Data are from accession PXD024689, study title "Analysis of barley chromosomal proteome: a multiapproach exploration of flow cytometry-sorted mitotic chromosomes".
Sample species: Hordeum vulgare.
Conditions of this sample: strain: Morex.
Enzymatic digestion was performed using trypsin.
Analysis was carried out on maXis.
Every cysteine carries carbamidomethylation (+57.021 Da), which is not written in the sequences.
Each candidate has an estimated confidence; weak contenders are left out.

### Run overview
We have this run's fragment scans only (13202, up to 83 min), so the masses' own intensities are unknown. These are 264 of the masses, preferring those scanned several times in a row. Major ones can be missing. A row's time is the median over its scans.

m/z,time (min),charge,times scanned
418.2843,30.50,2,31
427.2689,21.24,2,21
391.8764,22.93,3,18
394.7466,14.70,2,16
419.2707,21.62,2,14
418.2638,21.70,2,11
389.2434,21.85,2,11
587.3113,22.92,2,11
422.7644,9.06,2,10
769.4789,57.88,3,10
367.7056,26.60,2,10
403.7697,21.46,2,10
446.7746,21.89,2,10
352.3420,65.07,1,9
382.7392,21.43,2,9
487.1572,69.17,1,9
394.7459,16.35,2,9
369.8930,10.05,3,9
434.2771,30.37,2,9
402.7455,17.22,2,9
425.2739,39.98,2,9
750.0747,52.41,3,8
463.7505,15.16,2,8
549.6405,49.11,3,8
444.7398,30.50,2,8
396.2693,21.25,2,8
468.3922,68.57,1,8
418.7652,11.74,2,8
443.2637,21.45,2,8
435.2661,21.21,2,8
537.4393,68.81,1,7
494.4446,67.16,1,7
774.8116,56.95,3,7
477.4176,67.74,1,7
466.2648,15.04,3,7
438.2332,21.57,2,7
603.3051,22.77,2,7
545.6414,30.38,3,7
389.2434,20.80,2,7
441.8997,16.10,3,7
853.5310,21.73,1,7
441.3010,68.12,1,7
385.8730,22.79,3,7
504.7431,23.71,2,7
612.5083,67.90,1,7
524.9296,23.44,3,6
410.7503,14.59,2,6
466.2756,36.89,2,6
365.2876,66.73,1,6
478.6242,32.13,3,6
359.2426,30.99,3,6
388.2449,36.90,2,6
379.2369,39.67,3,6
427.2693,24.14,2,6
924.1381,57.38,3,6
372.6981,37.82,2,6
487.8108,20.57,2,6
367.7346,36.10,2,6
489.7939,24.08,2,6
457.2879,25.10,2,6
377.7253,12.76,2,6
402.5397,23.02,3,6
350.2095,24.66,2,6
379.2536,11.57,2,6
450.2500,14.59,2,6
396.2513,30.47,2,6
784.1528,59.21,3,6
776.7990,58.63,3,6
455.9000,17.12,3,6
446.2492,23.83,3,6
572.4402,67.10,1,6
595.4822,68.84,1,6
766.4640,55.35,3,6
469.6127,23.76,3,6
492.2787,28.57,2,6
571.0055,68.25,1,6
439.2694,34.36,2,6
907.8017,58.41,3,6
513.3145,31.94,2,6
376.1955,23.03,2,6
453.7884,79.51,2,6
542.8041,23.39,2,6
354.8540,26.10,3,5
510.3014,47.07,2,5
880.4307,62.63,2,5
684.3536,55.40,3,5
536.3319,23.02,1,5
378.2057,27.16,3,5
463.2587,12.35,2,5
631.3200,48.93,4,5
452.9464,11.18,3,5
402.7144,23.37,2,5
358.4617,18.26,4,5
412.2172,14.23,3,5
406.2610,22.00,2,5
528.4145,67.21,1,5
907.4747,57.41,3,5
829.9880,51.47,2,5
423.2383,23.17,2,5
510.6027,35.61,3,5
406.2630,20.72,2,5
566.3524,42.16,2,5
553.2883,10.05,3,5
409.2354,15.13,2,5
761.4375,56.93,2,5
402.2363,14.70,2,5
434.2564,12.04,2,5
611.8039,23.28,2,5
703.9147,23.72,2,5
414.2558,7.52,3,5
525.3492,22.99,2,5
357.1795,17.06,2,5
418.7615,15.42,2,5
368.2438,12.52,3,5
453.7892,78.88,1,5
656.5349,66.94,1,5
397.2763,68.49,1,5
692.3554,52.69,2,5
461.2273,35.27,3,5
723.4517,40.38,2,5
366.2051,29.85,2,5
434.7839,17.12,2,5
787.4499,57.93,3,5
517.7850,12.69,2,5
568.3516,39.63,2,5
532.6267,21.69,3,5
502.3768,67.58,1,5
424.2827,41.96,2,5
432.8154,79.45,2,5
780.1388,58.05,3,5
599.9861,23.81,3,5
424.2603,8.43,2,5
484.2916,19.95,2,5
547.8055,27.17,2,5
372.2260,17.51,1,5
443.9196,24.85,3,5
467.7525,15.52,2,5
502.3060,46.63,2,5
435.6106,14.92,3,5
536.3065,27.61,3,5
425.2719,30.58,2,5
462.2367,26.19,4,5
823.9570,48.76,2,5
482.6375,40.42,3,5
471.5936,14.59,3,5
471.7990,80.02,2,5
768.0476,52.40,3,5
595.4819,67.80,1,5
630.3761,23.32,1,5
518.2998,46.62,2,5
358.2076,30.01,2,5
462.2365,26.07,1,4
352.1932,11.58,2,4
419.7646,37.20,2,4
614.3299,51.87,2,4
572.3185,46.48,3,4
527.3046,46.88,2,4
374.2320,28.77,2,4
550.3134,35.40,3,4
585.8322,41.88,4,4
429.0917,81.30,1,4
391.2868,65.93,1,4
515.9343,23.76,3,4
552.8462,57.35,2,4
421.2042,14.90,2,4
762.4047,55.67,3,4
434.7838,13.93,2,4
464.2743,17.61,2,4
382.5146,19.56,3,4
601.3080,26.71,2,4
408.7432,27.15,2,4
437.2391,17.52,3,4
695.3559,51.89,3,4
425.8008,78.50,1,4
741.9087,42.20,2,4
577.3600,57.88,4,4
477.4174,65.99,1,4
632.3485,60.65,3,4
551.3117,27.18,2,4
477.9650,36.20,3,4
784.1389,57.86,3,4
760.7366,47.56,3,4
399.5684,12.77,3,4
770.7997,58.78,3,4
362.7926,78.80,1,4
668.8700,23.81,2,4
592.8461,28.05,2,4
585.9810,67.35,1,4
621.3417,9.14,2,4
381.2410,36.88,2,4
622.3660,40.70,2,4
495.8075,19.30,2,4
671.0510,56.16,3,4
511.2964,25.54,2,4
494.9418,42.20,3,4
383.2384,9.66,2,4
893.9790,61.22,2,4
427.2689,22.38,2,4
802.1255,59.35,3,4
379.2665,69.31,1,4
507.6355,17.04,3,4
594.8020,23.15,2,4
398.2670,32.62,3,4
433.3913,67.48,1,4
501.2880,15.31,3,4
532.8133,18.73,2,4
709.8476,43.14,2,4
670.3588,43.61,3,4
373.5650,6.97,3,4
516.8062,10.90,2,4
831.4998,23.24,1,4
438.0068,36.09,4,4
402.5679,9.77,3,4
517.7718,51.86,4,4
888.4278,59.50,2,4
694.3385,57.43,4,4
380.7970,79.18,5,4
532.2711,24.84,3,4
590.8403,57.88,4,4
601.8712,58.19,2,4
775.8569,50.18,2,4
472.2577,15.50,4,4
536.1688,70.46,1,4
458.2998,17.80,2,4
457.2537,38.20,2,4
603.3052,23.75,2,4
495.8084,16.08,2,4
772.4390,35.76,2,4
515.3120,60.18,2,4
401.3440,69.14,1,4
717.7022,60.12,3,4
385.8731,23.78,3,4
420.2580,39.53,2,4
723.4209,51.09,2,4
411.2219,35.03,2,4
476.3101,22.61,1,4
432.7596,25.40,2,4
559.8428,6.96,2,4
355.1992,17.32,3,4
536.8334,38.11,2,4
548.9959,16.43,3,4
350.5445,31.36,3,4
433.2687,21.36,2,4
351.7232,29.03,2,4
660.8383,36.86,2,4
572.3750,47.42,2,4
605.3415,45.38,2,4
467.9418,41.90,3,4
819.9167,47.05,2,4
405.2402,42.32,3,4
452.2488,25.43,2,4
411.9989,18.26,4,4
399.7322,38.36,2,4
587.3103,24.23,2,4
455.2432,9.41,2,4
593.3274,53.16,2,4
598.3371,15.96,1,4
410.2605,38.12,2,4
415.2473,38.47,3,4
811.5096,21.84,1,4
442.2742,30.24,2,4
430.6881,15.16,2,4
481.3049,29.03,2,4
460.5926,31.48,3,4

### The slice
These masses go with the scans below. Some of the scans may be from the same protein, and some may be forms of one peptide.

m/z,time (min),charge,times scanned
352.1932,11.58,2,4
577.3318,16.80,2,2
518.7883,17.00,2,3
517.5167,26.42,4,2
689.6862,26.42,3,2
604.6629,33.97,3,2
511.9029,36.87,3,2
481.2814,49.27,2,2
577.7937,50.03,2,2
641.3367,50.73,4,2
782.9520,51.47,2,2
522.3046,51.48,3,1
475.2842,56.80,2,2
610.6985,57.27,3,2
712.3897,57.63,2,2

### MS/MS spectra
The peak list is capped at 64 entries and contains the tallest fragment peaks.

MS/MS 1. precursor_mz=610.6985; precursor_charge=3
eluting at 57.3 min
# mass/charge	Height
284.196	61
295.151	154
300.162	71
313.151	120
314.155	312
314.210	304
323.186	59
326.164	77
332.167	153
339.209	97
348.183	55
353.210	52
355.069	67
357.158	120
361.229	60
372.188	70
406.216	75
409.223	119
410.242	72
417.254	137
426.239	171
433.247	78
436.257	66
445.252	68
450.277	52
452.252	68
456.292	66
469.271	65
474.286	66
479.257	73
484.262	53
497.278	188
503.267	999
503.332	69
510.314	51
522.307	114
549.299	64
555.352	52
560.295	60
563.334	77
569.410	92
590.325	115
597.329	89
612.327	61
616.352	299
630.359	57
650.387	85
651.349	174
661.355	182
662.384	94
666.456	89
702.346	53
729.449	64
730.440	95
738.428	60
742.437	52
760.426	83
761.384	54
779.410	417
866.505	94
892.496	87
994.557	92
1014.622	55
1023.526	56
Match: ILSPQLAIQHILPCVK, 90%
From: Phosphatase PP2A regulatory subunit A/Splicing factor 3B subunit 1-like HEAT repeat domain-containing protein (LOC123398603, A0A8I7BEB2)
Fragment annotation:
300.162,y5-NH3 2+
313.151,int SPQ
314.210,b3
406.216,y3
410.242,int PQLA
426.239,int LSPQ
484.262,int ILPC
503.267,y4
616.352,y5
729.449,y6
866.505,y7
994.557,y8

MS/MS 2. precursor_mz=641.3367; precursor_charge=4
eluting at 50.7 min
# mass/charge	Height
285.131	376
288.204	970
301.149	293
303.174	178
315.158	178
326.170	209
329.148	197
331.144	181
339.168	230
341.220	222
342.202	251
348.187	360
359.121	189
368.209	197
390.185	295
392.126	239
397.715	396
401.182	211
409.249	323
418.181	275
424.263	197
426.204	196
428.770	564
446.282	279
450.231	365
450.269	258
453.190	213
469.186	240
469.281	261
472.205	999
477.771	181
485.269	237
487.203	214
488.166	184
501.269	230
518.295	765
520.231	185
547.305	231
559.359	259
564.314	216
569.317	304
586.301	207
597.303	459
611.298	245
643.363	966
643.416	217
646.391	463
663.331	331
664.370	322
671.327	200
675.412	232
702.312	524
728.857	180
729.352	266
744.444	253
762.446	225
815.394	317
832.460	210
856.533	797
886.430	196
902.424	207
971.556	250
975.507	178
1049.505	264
Match: VSSCGLFHIAYPSATDPLKTELR, 90%
From: Phosphatase PP2A regulatory subunit A/Splicing factor 3B subunit 1-like HEAT repeat domain-containing protein (LOC123398603, A0A8I7BEB2)
Fragment annotation:
288.204,y2
326.170,int DPL
331.144,int CGL
392.126,int SSCG
418.181,int SCGL
428.770,y7 2+
472.205,int PSATD
477.771,y8-NH3 2+
501.269,y4-NH3
518.295,y4
646.391,y5
664.370,y12 2+
856.533,y7
902.424,b17 2+
971.556,y8

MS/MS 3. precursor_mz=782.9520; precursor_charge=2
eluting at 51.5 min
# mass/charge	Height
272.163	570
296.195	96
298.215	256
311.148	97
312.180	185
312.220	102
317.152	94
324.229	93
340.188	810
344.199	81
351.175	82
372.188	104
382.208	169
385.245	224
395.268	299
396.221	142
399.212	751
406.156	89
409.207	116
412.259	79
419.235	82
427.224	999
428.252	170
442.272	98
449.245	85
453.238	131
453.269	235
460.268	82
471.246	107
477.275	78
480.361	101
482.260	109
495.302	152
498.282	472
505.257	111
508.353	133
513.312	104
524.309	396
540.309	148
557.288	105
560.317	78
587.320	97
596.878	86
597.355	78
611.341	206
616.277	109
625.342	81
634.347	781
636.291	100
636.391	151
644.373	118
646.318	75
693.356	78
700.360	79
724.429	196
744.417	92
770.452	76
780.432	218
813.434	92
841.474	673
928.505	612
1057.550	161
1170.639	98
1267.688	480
Match: LAIPLESPFVVSHR, 99%
From: PDZ domain-containing protein (LOC123401807, A0A8I6XWG4)
Fragment annotation:
298.215,b3
312.180,y2
324.229,int IPL
340.188,int PLE
344.199,int PFV
395.268,b4
399.212,y3
427.224,int PLES
480.361,a5
498.282,y4
508.353,b5
597.355,y5
625.342,y11-H2O 2+
634.347,y11 2+
724.429,b7
744.417,y6
841.474,y7
928.505,y8
1057.550,y9
1170.639,y10
1267.688,y11

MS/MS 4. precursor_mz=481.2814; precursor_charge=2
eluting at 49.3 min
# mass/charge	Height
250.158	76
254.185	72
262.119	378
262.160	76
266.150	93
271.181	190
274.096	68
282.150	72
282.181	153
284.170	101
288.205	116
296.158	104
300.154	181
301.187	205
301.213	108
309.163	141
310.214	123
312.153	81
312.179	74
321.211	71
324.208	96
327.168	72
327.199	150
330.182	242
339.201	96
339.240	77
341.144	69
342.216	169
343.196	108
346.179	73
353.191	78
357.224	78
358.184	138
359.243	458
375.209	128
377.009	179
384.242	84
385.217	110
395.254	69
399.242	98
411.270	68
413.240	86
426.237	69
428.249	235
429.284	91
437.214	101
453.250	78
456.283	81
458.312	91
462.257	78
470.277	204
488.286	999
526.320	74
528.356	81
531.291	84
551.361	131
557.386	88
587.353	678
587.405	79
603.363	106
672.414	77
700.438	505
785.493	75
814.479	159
Match: FNLVEALR, 99%
From: Condensin-1 complex subunit CAP-D2 (LOC123424905, A0A8I6XD54)
Fragment annotation:
262.119,b2
271.181,y2-NH3
288.205,y2
342.216,y3-NH3
358.184,b3-NH3
359.243,y3
375.209,b3
413.240,int LVEA
470.277,y4-H2O
488.286,y4
587.353,y5
700.438,y6
814.479,y7

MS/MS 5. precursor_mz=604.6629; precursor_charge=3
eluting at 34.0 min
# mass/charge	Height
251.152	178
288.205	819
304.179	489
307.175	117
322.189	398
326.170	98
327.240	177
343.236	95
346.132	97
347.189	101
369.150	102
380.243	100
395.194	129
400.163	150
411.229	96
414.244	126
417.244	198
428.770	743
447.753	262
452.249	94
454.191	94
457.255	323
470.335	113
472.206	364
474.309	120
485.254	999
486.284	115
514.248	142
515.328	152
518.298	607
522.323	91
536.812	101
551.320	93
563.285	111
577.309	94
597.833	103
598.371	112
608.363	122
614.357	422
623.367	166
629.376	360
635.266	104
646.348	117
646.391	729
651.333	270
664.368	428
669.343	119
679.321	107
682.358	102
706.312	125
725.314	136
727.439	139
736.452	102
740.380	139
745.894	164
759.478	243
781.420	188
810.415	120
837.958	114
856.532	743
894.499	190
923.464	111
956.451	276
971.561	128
Compared with scan 2, this peptide measures about 750.35 Da lighter. Shared peaks include scan 2's y2, y4, y5, y7, y7 2+, y8 and y12 2+.
Match: HIAYPSATDPLKTELR, 99%
From: Phosphatase PP2A regulatory subunit A/Splicing factor 3B subunit 1-like HEAT repeat domain-containing protein (LOC123398603, A0A8I7BEB2)
Fragment annotation:
251.152,b2
288.205,y2
304.179,b3-H2O
322.189,b3
326.170,b6-H2O 2+
343.236,int LKT
380.243,y6 2+
417.244,y3
428.770,y7 2+
472.206,int PSATD
485.254,b4
486.284,y8 2+
518.298,y4
536.812,y9 2+
629.376,y5-NH3
646.391,y5
651.333,b6-H2O
664.368,y12 2+
669.343,b6
740.380,b7
745.894,y13 2+
759.478,y6
781.420,y14 2+
837.958,y15 2+
856.532,y7
956.451,b9
971.561,y8

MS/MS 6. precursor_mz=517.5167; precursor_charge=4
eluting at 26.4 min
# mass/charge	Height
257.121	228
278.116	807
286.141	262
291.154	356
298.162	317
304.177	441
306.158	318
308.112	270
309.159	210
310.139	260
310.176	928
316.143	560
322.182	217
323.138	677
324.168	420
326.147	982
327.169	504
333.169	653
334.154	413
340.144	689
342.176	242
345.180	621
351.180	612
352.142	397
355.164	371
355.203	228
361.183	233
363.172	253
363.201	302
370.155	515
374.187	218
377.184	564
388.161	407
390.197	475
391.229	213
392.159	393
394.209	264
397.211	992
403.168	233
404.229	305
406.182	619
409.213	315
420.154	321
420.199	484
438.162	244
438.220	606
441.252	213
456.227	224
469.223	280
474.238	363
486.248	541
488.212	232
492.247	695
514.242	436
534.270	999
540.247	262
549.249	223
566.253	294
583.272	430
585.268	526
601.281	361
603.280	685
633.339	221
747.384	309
Match: VQFSKEPNNLYNVHSYK, 90%
From: Predicted protein (F2D293)
Fragment annotation:
310.176,y2
397.211,y3
534.270,y4
633.339,y5
747.384,y6

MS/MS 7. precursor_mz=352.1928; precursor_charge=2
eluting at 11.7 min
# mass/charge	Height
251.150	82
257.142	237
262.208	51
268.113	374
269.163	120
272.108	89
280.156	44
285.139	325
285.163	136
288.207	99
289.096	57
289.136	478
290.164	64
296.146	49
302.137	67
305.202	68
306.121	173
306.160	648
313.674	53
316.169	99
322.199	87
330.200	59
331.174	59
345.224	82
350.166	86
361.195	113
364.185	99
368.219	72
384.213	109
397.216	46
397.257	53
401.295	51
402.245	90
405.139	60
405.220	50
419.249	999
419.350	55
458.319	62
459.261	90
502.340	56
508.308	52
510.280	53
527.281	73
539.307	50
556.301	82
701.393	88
Match: no reliable match

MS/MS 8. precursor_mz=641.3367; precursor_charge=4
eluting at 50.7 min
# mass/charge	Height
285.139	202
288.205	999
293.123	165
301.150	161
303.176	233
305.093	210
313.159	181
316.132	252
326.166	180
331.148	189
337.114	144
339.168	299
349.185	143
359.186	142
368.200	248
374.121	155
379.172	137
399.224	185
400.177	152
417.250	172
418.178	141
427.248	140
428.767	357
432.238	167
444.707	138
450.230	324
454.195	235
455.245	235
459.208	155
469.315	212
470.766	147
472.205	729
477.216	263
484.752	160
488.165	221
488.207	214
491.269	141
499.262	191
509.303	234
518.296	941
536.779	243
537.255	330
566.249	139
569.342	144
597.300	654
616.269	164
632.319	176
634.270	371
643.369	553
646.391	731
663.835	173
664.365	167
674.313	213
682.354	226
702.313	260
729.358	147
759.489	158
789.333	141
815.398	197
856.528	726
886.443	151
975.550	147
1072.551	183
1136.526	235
The same precursor as scan 2 and at about the same time. Shared peaks include scan 2's y2, y4, y5, y7, y7 2+ and y12 2+.
Match: VSSCGLFHIAYPSATDPLKTELR, 90%
From: Phosphatase PP2A regulatory subunit A/Splicing factor 3B subunit 1-like HEAT repeat domain-containing protein (LOC123398603, A0A8I7BEB2)
Fragment annotation:
288.205,y2
305.093,int SCG
331.148,int CGL
417.250,y3
418.178,int SCGL
428.767,y7 2+
444.707,b8 2+
455.245,int GLFH
472.205,int PSATD
518.296,y4
646.391,y5
664.365,y12 2+
682.354,b19 3+
856.528,y7

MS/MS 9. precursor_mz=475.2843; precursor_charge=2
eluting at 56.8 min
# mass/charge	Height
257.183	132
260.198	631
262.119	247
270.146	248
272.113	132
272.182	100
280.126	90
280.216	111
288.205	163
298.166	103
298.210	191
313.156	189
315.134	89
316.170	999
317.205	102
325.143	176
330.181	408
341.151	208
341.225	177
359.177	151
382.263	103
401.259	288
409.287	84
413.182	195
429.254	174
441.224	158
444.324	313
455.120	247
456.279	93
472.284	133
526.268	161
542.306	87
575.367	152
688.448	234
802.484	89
Match: FNLMAIIK, 99%
From: Ubiquitin carboxyl-terminal hydrolase (LOC123401399, F2E474)
Fragment annotation:
260.198,y2
262.119,b2
316.170,int LMA
359.177,int NLM
429.254,int LMAI
444.324,y4
575.367,y5
688.448,y6
802.484,y7

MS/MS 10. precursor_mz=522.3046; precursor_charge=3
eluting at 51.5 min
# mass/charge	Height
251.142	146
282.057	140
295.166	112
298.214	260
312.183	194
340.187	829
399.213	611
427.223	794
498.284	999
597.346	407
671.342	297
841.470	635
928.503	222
The same neutral mass as scan 3, at another charge and at about the same time. Recurring here: scan 3's b3, y2, y3, y4, y5, y7 and y8.
Match: LAIPLESPFVVSHR, 99%
From: PDZ domain-containing protein (LOC123401807, A0A8I6XWG4)
Fragment annotation:
298.214,b3
312.183,y2
340.187,int PLE
399.213,y3
427.223,int PLES
498.284,y4
597.346,y5
671.342,int PLESPF
841.470,y7
928.503,y8

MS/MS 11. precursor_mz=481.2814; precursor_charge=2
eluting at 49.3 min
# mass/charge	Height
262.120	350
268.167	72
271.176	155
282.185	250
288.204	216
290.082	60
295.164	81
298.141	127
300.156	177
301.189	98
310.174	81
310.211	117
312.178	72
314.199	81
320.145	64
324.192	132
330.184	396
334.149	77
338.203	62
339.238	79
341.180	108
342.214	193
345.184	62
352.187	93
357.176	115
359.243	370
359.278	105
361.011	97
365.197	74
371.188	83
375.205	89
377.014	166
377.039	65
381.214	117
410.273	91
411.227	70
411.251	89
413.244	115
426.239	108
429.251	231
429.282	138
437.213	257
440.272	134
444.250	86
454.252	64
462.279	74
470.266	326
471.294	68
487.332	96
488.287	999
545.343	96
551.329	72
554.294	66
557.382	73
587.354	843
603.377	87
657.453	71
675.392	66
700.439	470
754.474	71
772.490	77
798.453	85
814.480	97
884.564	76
Same precursor as scan 4 and at about the same time. Shared peaks include scan 4's b2, b3, y2, y3, y4, y5, y6 and y7.
Match: FNLVEALR, 99%
From: Condensin-1 complex subunit CAP-D2 (LOC123424905, A0A8I6XD54)
Fragment annotation:
262.120,b2
271.176,y2-NH3
288.204,y2
300.156,int VEA
342.214,y3-NH3
359.243,y3
375.205,b3
413.244,int LVEA
488.287,y4
587.354,y5
700.439,y6
814.480,y7

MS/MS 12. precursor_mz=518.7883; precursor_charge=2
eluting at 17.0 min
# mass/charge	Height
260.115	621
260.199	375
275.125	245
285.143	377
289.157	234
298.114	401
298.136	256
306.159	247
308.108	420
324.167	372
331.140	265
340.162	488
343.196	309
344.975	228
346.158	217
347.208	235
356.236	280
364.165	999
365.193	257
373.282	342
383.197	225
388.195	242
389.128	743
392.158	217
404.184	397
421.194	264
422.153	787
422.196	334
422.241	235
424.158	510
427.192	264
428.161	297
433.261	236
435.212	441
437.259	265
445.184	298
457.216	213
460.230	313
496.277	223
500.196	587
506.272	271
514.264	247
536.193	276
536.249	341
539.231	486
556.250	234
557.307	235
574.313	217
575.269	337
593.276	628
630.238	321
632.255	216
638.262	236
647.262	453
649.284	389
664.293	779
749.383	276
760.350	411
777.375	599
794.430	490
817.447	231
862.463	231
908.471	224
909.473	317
Match: KNNCFLIK, 40%
From: Predicted protein (F2D293), if the peptide is right
Fragment annotation:
260.199,y2
340.162,b3-NH3
373.282,y3
389.128,int NNC
421.194,int CFL
422.153,int NCF
500.196,b4-NH3
536.193,int NNCF
647.262,b5-NH3
664.293,b5
749.383,a6
760.350,b6-NH3
777.375,b6
794.430,y6
908.471,y7

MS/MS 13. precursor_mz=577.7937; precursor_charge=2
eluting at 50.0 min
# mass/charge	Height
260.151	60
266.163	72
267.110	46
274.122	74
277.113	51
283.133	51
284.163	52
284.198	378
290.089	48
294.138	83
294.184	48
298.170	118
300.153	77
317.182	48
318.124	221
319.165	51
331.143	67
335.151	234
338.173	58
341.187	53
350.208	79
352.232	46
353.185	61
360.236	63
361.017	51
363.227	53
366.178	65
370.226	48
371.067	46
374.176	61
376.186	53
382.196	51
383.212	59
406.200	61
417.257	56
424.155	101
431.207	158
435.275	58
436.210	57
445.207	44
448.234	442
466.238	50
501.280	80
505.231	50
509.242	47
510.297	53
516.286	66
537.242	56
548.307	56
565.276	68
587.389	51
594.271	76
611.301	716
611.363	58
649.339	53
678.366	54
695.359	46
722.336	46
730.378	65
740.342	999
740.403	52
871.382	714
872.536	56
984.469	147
Match: GLLMEYLCR, 99%
From: DNA (cytosine-5)-methyltransferase (LOC123426213, A0A8I6WTZ1)
Fragment annotation:
274.122,int LC
284.198,b3
318.124,y2-NH3
335.151,y2
374.176,int LME
406.200,int EYL
424.155,int MEY
431.207,y3-NH3
448.234,y3
537.242,int LMEY
594.271,y4-NH3
611.301,y4
722.336,y5-H2O
740.342,y5
871.382,y6
984.469,y7

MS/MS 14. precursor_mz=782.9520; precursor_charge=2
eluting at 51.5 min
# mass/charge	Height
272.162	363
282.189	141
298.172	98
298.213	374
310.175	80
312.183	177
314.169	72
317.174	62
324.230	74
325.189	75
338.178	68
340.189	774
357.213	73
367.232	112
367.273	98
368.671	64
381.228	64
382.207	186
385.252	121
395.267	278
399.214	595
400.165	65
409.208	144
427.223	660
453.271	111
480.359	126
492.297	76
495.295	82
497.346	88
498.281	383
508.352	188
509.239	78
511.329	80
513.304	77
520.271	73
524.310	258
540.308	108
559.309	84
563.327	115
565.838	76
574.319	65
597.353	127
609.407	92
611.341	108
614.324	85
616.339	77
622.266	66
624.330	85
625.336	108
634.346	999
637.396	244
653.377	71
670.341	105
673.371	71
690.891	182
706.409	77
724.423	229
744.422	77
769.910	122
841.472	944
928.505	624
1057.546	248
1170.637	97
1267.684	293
The same precursor as scan 3 and at about the same time. Recurring here: that scan's y5, y6, y7, y8, y9, y10, y11 and y11 2+.
Match: LAIPLESPFVVSHR, 99%
From: PDZ domain-containing protein (LOC123401807, A0A8I6XWG4)
Fragment annotation:
298.213,b3
312.183,y2
324.230,int IPL
340.189,int PLE
367.273,a4
395.267,b4
399.214,y3
427.223,int PLES
453.271,int IPLE
480.359,a5
498.281,y4
508.352,b5
520.271,y9-H2O 2+
597.353,y5
625.336,y11-H2O 2+
634.346,y11 2+
637.396,b6
690.891,y12 2+
706.409,b7-H2O
724.423,b7
744.422,y6
841.472,y7
928.505,y8
1057.546,y9
1170.637,y10
1267.684,y11

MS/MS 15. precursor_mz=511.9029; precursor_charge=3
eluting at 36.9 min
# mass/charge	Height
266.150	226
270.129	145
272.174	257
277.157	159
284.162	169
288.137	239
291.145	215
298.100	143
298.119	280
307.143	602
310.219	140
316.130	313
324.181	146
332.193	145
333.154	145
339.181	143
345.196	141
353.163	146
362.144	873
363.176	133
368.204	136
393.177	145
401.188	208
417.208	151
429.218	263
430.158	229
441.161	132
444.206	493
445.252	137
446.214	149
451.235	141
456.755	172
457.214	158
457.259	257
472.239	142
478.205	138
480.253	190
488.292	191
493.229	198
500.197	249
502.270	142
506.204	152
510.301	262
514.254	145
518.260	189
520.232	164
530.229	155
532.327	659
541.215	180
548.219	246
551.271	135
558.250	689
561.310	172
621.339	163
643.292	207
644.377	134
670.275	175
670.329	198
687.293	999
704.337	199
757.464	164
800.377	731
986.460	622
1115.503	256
Match: SVTMEWLENHCK, 99%
From: Citrate synthase (LOC123401217, M0Y818)
Fragment annotation:
307.143,y2
362.144,int TME
401.188,b4-H2O
429.218,int EWL
444.206,y3
530.229,b5-H2O
548.219,int TMEW
558.250,y4
687.293,y5
800.377,y6
986.460,y7
1115.503,y8

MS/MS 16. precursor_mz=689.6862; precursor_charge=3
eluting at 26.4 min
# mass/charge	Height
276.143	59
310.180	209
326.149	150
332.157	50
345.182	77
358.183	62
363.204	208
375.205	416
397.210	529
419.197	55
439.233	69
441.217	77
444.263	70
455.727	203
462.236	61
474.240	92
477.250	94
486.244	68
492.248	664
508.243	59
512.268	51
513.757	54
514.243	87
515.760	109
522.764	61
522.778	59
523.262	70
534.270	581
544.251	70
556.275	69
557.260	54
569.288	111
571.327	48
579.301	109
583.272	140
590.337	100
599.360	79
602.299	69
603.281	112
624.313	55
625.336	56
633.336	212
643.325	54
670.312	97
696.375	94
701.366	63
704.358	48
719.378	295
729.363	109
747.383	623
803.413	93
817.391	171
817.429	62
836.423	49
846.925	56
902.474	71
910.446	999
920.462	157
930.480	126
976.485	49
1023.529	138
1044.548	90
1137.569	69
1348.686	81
Same neutral mass as scan 6, at another charge and at about the same time. Shared peaks include that scan's y2, y3, y4, y5 and y6.
Match: VQFSKEPNNLYNVHSYK, 99%
From: Predicted protein (F2D293)
Fragment annotation:
310.180,y2
326.149,int PNN
345.182,int SKE
358.183,b3-NH3
363.204,int FSK
375.205,b3
397.210,y3
439.233,int PNNL
455.727,y7 2+
462.236,b4
492.248,int FSKE
512.268,y8 2+
513.757,b9-H2O 2+
514.243,b9-NH3 2+
522.764,b9 2+
523.262,b9 2+ isotope
534.270,y4
569.288,y9 2+
579.301,b10 2+
590.337,b5
602.299,int PNNLY
633.336,y5
701.366,b6-H2O
719.378,b6
729.363,y6-H2O
747.383,y6
803.413,y13 2+
846.925,y14 2+
902.474,a8
910.446,y7
920.462,y15 2+
930.480,b8
1023.529,y8
1137.569,y9
1348.686,y11

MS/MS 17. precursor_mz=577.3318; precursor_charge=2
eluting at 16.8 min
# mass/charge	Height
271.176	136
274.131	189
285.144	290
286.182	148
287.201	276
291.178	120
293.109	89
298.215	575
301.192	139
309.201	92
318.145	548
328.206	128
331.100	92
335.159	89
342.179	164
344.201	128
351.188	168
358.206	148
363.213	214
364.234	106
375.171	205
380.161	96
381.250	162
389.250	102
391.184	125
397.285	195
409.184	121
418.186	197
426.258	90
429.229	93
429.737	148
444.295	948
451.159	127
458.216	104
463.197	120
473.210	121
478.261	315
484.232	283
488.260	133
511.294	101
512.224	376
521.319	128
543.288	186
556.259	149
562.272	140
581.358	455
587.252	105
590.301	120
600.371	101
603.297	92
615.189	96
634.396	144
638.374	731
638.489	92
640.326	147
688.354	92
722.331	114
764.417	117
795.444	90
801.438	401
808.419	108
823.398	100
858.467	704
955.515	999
Match: VVPGYGHGVLR, 99%
From: Citrate synthase (LOC123401217, M0Y818)
Fragment annotation:
271.176,y2-NH3
291.178,y5 2+
318.145,int PGY
375.171,int PGYG
429.737,y8 2+
444.295,y4
478.261,y9 2+
512.224,int PGYGH
581.358,y5
638.374,y6
801.438,y7
858.467,y8
955.515,y9

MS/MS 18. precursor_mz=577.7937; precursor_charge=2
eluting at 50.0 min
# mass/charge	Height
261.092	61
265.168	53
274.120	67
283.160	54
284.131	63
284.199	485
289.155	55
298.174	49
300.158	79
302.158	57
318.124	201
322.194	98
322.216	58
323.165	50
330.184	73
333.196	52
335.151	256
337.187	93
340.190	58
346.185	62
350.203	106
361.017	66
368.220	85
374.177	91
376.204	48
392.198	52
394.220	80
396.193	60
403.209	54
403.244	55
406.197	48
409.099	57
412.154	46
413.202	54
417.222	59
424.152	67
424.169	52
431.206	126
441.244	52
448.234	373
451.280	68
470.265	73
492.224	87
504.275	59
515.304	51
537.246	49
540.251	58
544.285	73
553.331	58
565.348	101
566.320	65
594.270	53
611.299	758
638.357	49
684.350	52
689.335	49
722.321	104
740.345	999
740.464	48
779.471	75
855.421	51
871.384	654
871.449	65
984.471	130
Same precursor as scan 13 and at about the same time. Shared peaks include that scan's b3, y2, y3, y4, y5, y6 and y7.
Match: GLLMEYLCR, 99%
From: DNA (cytosine-5)-methyltransferase (LOC123426213, A0A8I6WTZ1)
Fragment annotation:
261.092,int ME
284.199,b3
318.124,y2-NH3
335.151,y2
374.177,int LME
406.197,int EYL
431.206,y3-NH3
448.234,y3
544.285,b5
594.270,y4-NH3
611.299,y4
689.335,b6-H2O
740.345,y5
871.384,y6
984.471,y7

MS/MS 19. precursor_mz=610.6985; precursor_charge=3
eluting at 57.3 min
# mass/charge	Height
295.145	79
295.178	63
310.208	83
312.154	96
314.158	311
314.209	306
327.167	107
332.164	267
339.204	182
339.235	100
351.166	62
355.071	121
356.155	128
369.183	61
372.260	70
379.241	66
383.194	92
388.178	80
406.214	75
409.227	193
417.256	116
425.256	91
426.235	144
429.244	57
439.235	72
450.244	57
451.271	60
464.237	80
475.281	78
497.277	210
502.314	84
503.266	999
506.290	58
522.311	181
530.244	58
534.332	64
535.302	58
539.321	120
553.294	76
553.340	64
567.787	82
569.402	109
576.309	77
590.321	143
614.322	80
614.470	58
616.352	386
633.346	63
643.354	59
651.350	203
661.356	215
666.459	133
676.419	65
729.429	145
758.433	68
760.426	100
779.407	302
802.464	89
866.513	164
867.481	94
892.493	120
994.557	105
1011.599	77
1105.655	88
Same precursor as scan 1 and at about the same time. Shared peaks include that scan's b3, y3, y4, y5 and y8.
Match: ILSPQLAIQHILPCVK, 99%
From: Phosphatase PP2A regulatory subunit A/Splicing factor 3B subunit 1-like HEAT repeat domain-containing protein (LOC123398603, A0A8I7BEB2)
Fragment annotation:
314.209,b3
339.204,int PQL
406.214,y3
426.235,int LSPQ
503.266,y4
539.321,b5
616.352,y5
729.429,y6
802.464,y14 2+
994.557,y8

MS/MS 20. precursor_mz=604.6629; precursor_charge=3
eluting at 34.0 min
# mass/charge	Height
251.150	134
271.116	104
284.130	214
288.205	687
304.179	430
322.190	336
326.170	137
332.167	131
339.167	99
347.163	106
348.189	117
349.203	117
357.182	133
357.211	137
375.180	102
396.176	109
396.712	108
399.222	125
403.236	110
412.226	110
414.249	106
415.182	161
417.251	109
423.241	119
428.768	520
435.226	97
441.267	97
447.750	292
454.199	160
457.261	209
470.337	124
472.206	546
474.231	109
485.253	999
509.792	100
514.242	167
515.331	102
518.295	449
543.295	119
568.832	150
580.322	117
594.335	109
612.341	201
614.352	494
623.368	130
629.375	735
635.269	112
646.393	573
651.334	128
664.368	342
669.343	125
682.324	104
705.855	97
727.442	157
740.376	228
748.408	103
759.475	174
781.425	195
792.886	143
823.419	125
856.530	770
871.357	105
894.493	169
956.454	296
Same precursor as scan 5 and at about the same time. Recurring here: scan 5's y3, y4, y5, y6, y7, y7 2+, y12 2+ and y14 2+.
Match: HIAYPSATDPLKTELR, 99%
From: Phosphatase PP2A regulatory subunit A/Splicing factor 3B subunit 1-like HEAT repeat domain-containing protein (LOC123398603, A0A8I7BEB2)
Fragment annotation:
251.150,b2
288.205,y2
304.179,b3-H2O
322.190,b3
326.170,b6-H2O 2+
417.251,y3
428.768,y7 2+
457.261,a4
472.206,int PSATD
485.253,b4
518.295,y4
646.393,y5
651.334,b6-H2O
664.368,y12 2+
669.343,b6
740.376,b7
759.475,y6
781.425,y14 2+
823.419,b8-H2O
856.530,y7
956.454,b9

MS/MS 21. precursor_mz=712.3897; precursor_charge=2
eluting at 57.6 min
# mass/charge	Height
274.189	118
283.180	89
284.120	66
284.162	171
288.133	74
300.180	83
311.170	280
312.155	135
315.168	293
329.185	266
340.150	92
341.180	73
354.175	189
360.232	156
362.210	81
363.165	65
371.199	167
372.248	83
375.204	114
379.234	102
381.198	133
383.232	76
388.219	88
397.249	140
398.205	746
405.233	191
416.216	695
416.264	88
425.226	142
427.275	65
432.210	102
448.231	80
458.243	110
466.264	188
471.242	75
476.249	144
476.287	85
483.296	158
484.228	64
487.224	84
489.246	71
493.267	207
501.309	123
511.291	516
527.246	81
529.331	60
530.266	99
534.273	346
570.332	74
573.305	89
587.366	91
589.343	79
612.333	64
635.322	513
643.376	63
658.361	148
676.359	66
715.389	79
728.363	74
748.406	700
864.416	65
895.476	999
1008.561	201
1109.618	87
Match: SINTLFLTEMVR, 99%
From: Predicted protein (F2DNJ1)
Fragment annotation:
274.189,y2
315.168,b3
329.185,int INT
362.210,int TLF
388.219,a4
398.205,b4-H2O
405.233,y3
416.216,b4
476.249,int NTLF
511.291,b5-H2O
534.273,y4
612.333,y10 2+
635.322,y5
658.361,b6-H2O
748.406,y6
895.476,y7
1008.561,y8
1109.618,y9

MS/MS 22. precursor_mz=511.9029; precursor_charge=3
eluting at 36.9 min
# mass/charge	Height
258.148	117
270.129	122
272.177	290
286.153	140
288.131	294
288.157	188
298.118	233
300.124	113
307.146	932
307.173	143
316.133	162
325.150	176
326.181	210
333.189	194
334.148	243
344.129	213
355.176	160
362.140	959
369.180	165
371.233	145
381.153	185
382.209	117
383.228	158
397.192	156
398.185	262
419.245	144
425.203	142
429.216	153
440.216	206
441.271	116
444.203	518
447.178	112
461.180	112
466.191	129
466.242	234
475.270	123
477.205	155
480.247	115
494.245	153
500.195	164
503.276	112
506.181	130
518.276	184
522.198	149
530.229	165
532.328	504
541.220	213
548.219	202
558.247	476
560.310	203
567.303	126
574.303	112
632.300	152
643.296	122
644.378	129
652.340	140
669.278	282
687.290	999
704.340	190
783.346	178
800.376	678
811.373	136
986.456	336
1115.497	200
Same precursor as scan 15 and at about the same time. Shared peaks include scan 15's y2, y3, y4, y5, y6, y7 and y8.
Match: SVTMEWLENHCK, 99%
From: Citrate synthase (LOC123401217, M0Y818)
Fragment annotation:
288.157,b3
307.146,y2
344.129,int TME-H2O
362.140,int TME
381.153,int ENH
429.216,int EWL
444.203,y3
530.229,b5-H2O
541.220,y4-NH3
548.219,int TMEW
558.247,y4
669.278,y5-H2O
687.290,y5
783.346,y6-NH3
800.376,y6
986.456,y7
1115.497,y8

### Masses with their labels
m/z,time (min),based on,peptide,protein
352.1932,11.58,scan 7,no label,-
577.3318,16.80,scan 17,VVPGYGHGVLR,Citrate synthase (M0Y818)
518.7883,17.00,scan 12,KNNCFLIK (only a guess),"Predicted protein (F2D293), if the peptide is right"
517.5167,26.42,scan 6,VQFSKEPNNLYNVHSYK,Predicted protein (F2D293)
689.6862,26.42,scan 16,VQFSKEPNNLYNVHSYK,Predicted protein (F2D293)
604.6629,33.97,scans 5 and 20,HIAYPSATDPLKTELR,Phosphatase PP2A regulatory subunit A/Splicing factor 3B subunit 1-like HEAT repeat domain-containing protein (A0A8I7BEB2)
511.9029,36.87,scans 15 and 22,SVTMEWLENHCK,Citrate synthase (M0Y818)
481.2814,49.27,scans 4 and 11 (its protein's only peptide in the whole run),FNLVEALR,Condensin-1 complex subunit CAP-D2 (A0A8I6XD54) (rests on one peptide)
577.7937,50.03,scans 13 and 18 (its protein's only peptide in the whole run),GLLMEYLCR,DNA (cytosine-5)-methyltransferase (A0A8I6WTZ1) (rests on one peptide)
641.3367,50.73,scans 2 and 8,VSSCGLFHIAYPSATDPLKTELR,Phosphatase PP2A regulatory subunit A/Splicing factor 3B subunit 1-like HEAT repeat domain-containing protein (A0A8I7BEB2)
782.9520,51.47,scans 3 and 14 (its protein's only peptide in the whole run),LAIPLESPFVVSHR,PDZ domain-containing protein (A0A8I6XWG4) (rests on one peptide)
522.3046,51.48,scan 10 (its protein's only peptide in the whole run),LAIPLESPFVVSHR,PDZ domain-containing protein (A0A8I6XWG4) (rests on one peptide)
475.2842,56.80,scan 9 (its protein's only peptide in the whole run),FNLMAIIK,Ubiquitin carboxyl-terminal hydrolase (F2E474) (rests on one peptide)
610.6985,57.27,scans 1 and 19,ILSPQLAIQHILPCVK,Phosphatase PP2A regulatory subunit A/Splicing factor 3B subunit 1-like HEAT repeat domain-containing protein (A0A8I7BEB2)
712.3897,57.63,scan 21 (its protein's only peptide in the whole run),SINTLFLTEMVR,Predicted protein (F2DNJ1) (rests on one peptide)

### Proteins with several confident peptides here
- Scans 1, 2, 5, 8, 19 and 20: 3 peptides of Phosphatase PP2A regulatory subunit A/Splicing factor 3B subunit 1-like HEAT repeat domain-containing protein (LOC123398603, A0A8I7BEB2). These scans cover residues 143-165 and 310-325 of its 587 residues.
- Scans 15, 17 and 22: 2 peptides of Citrate synthase (LOC123401217, M0Y818). These scans cover residues 347-357 and 457-468 of its 472 residues.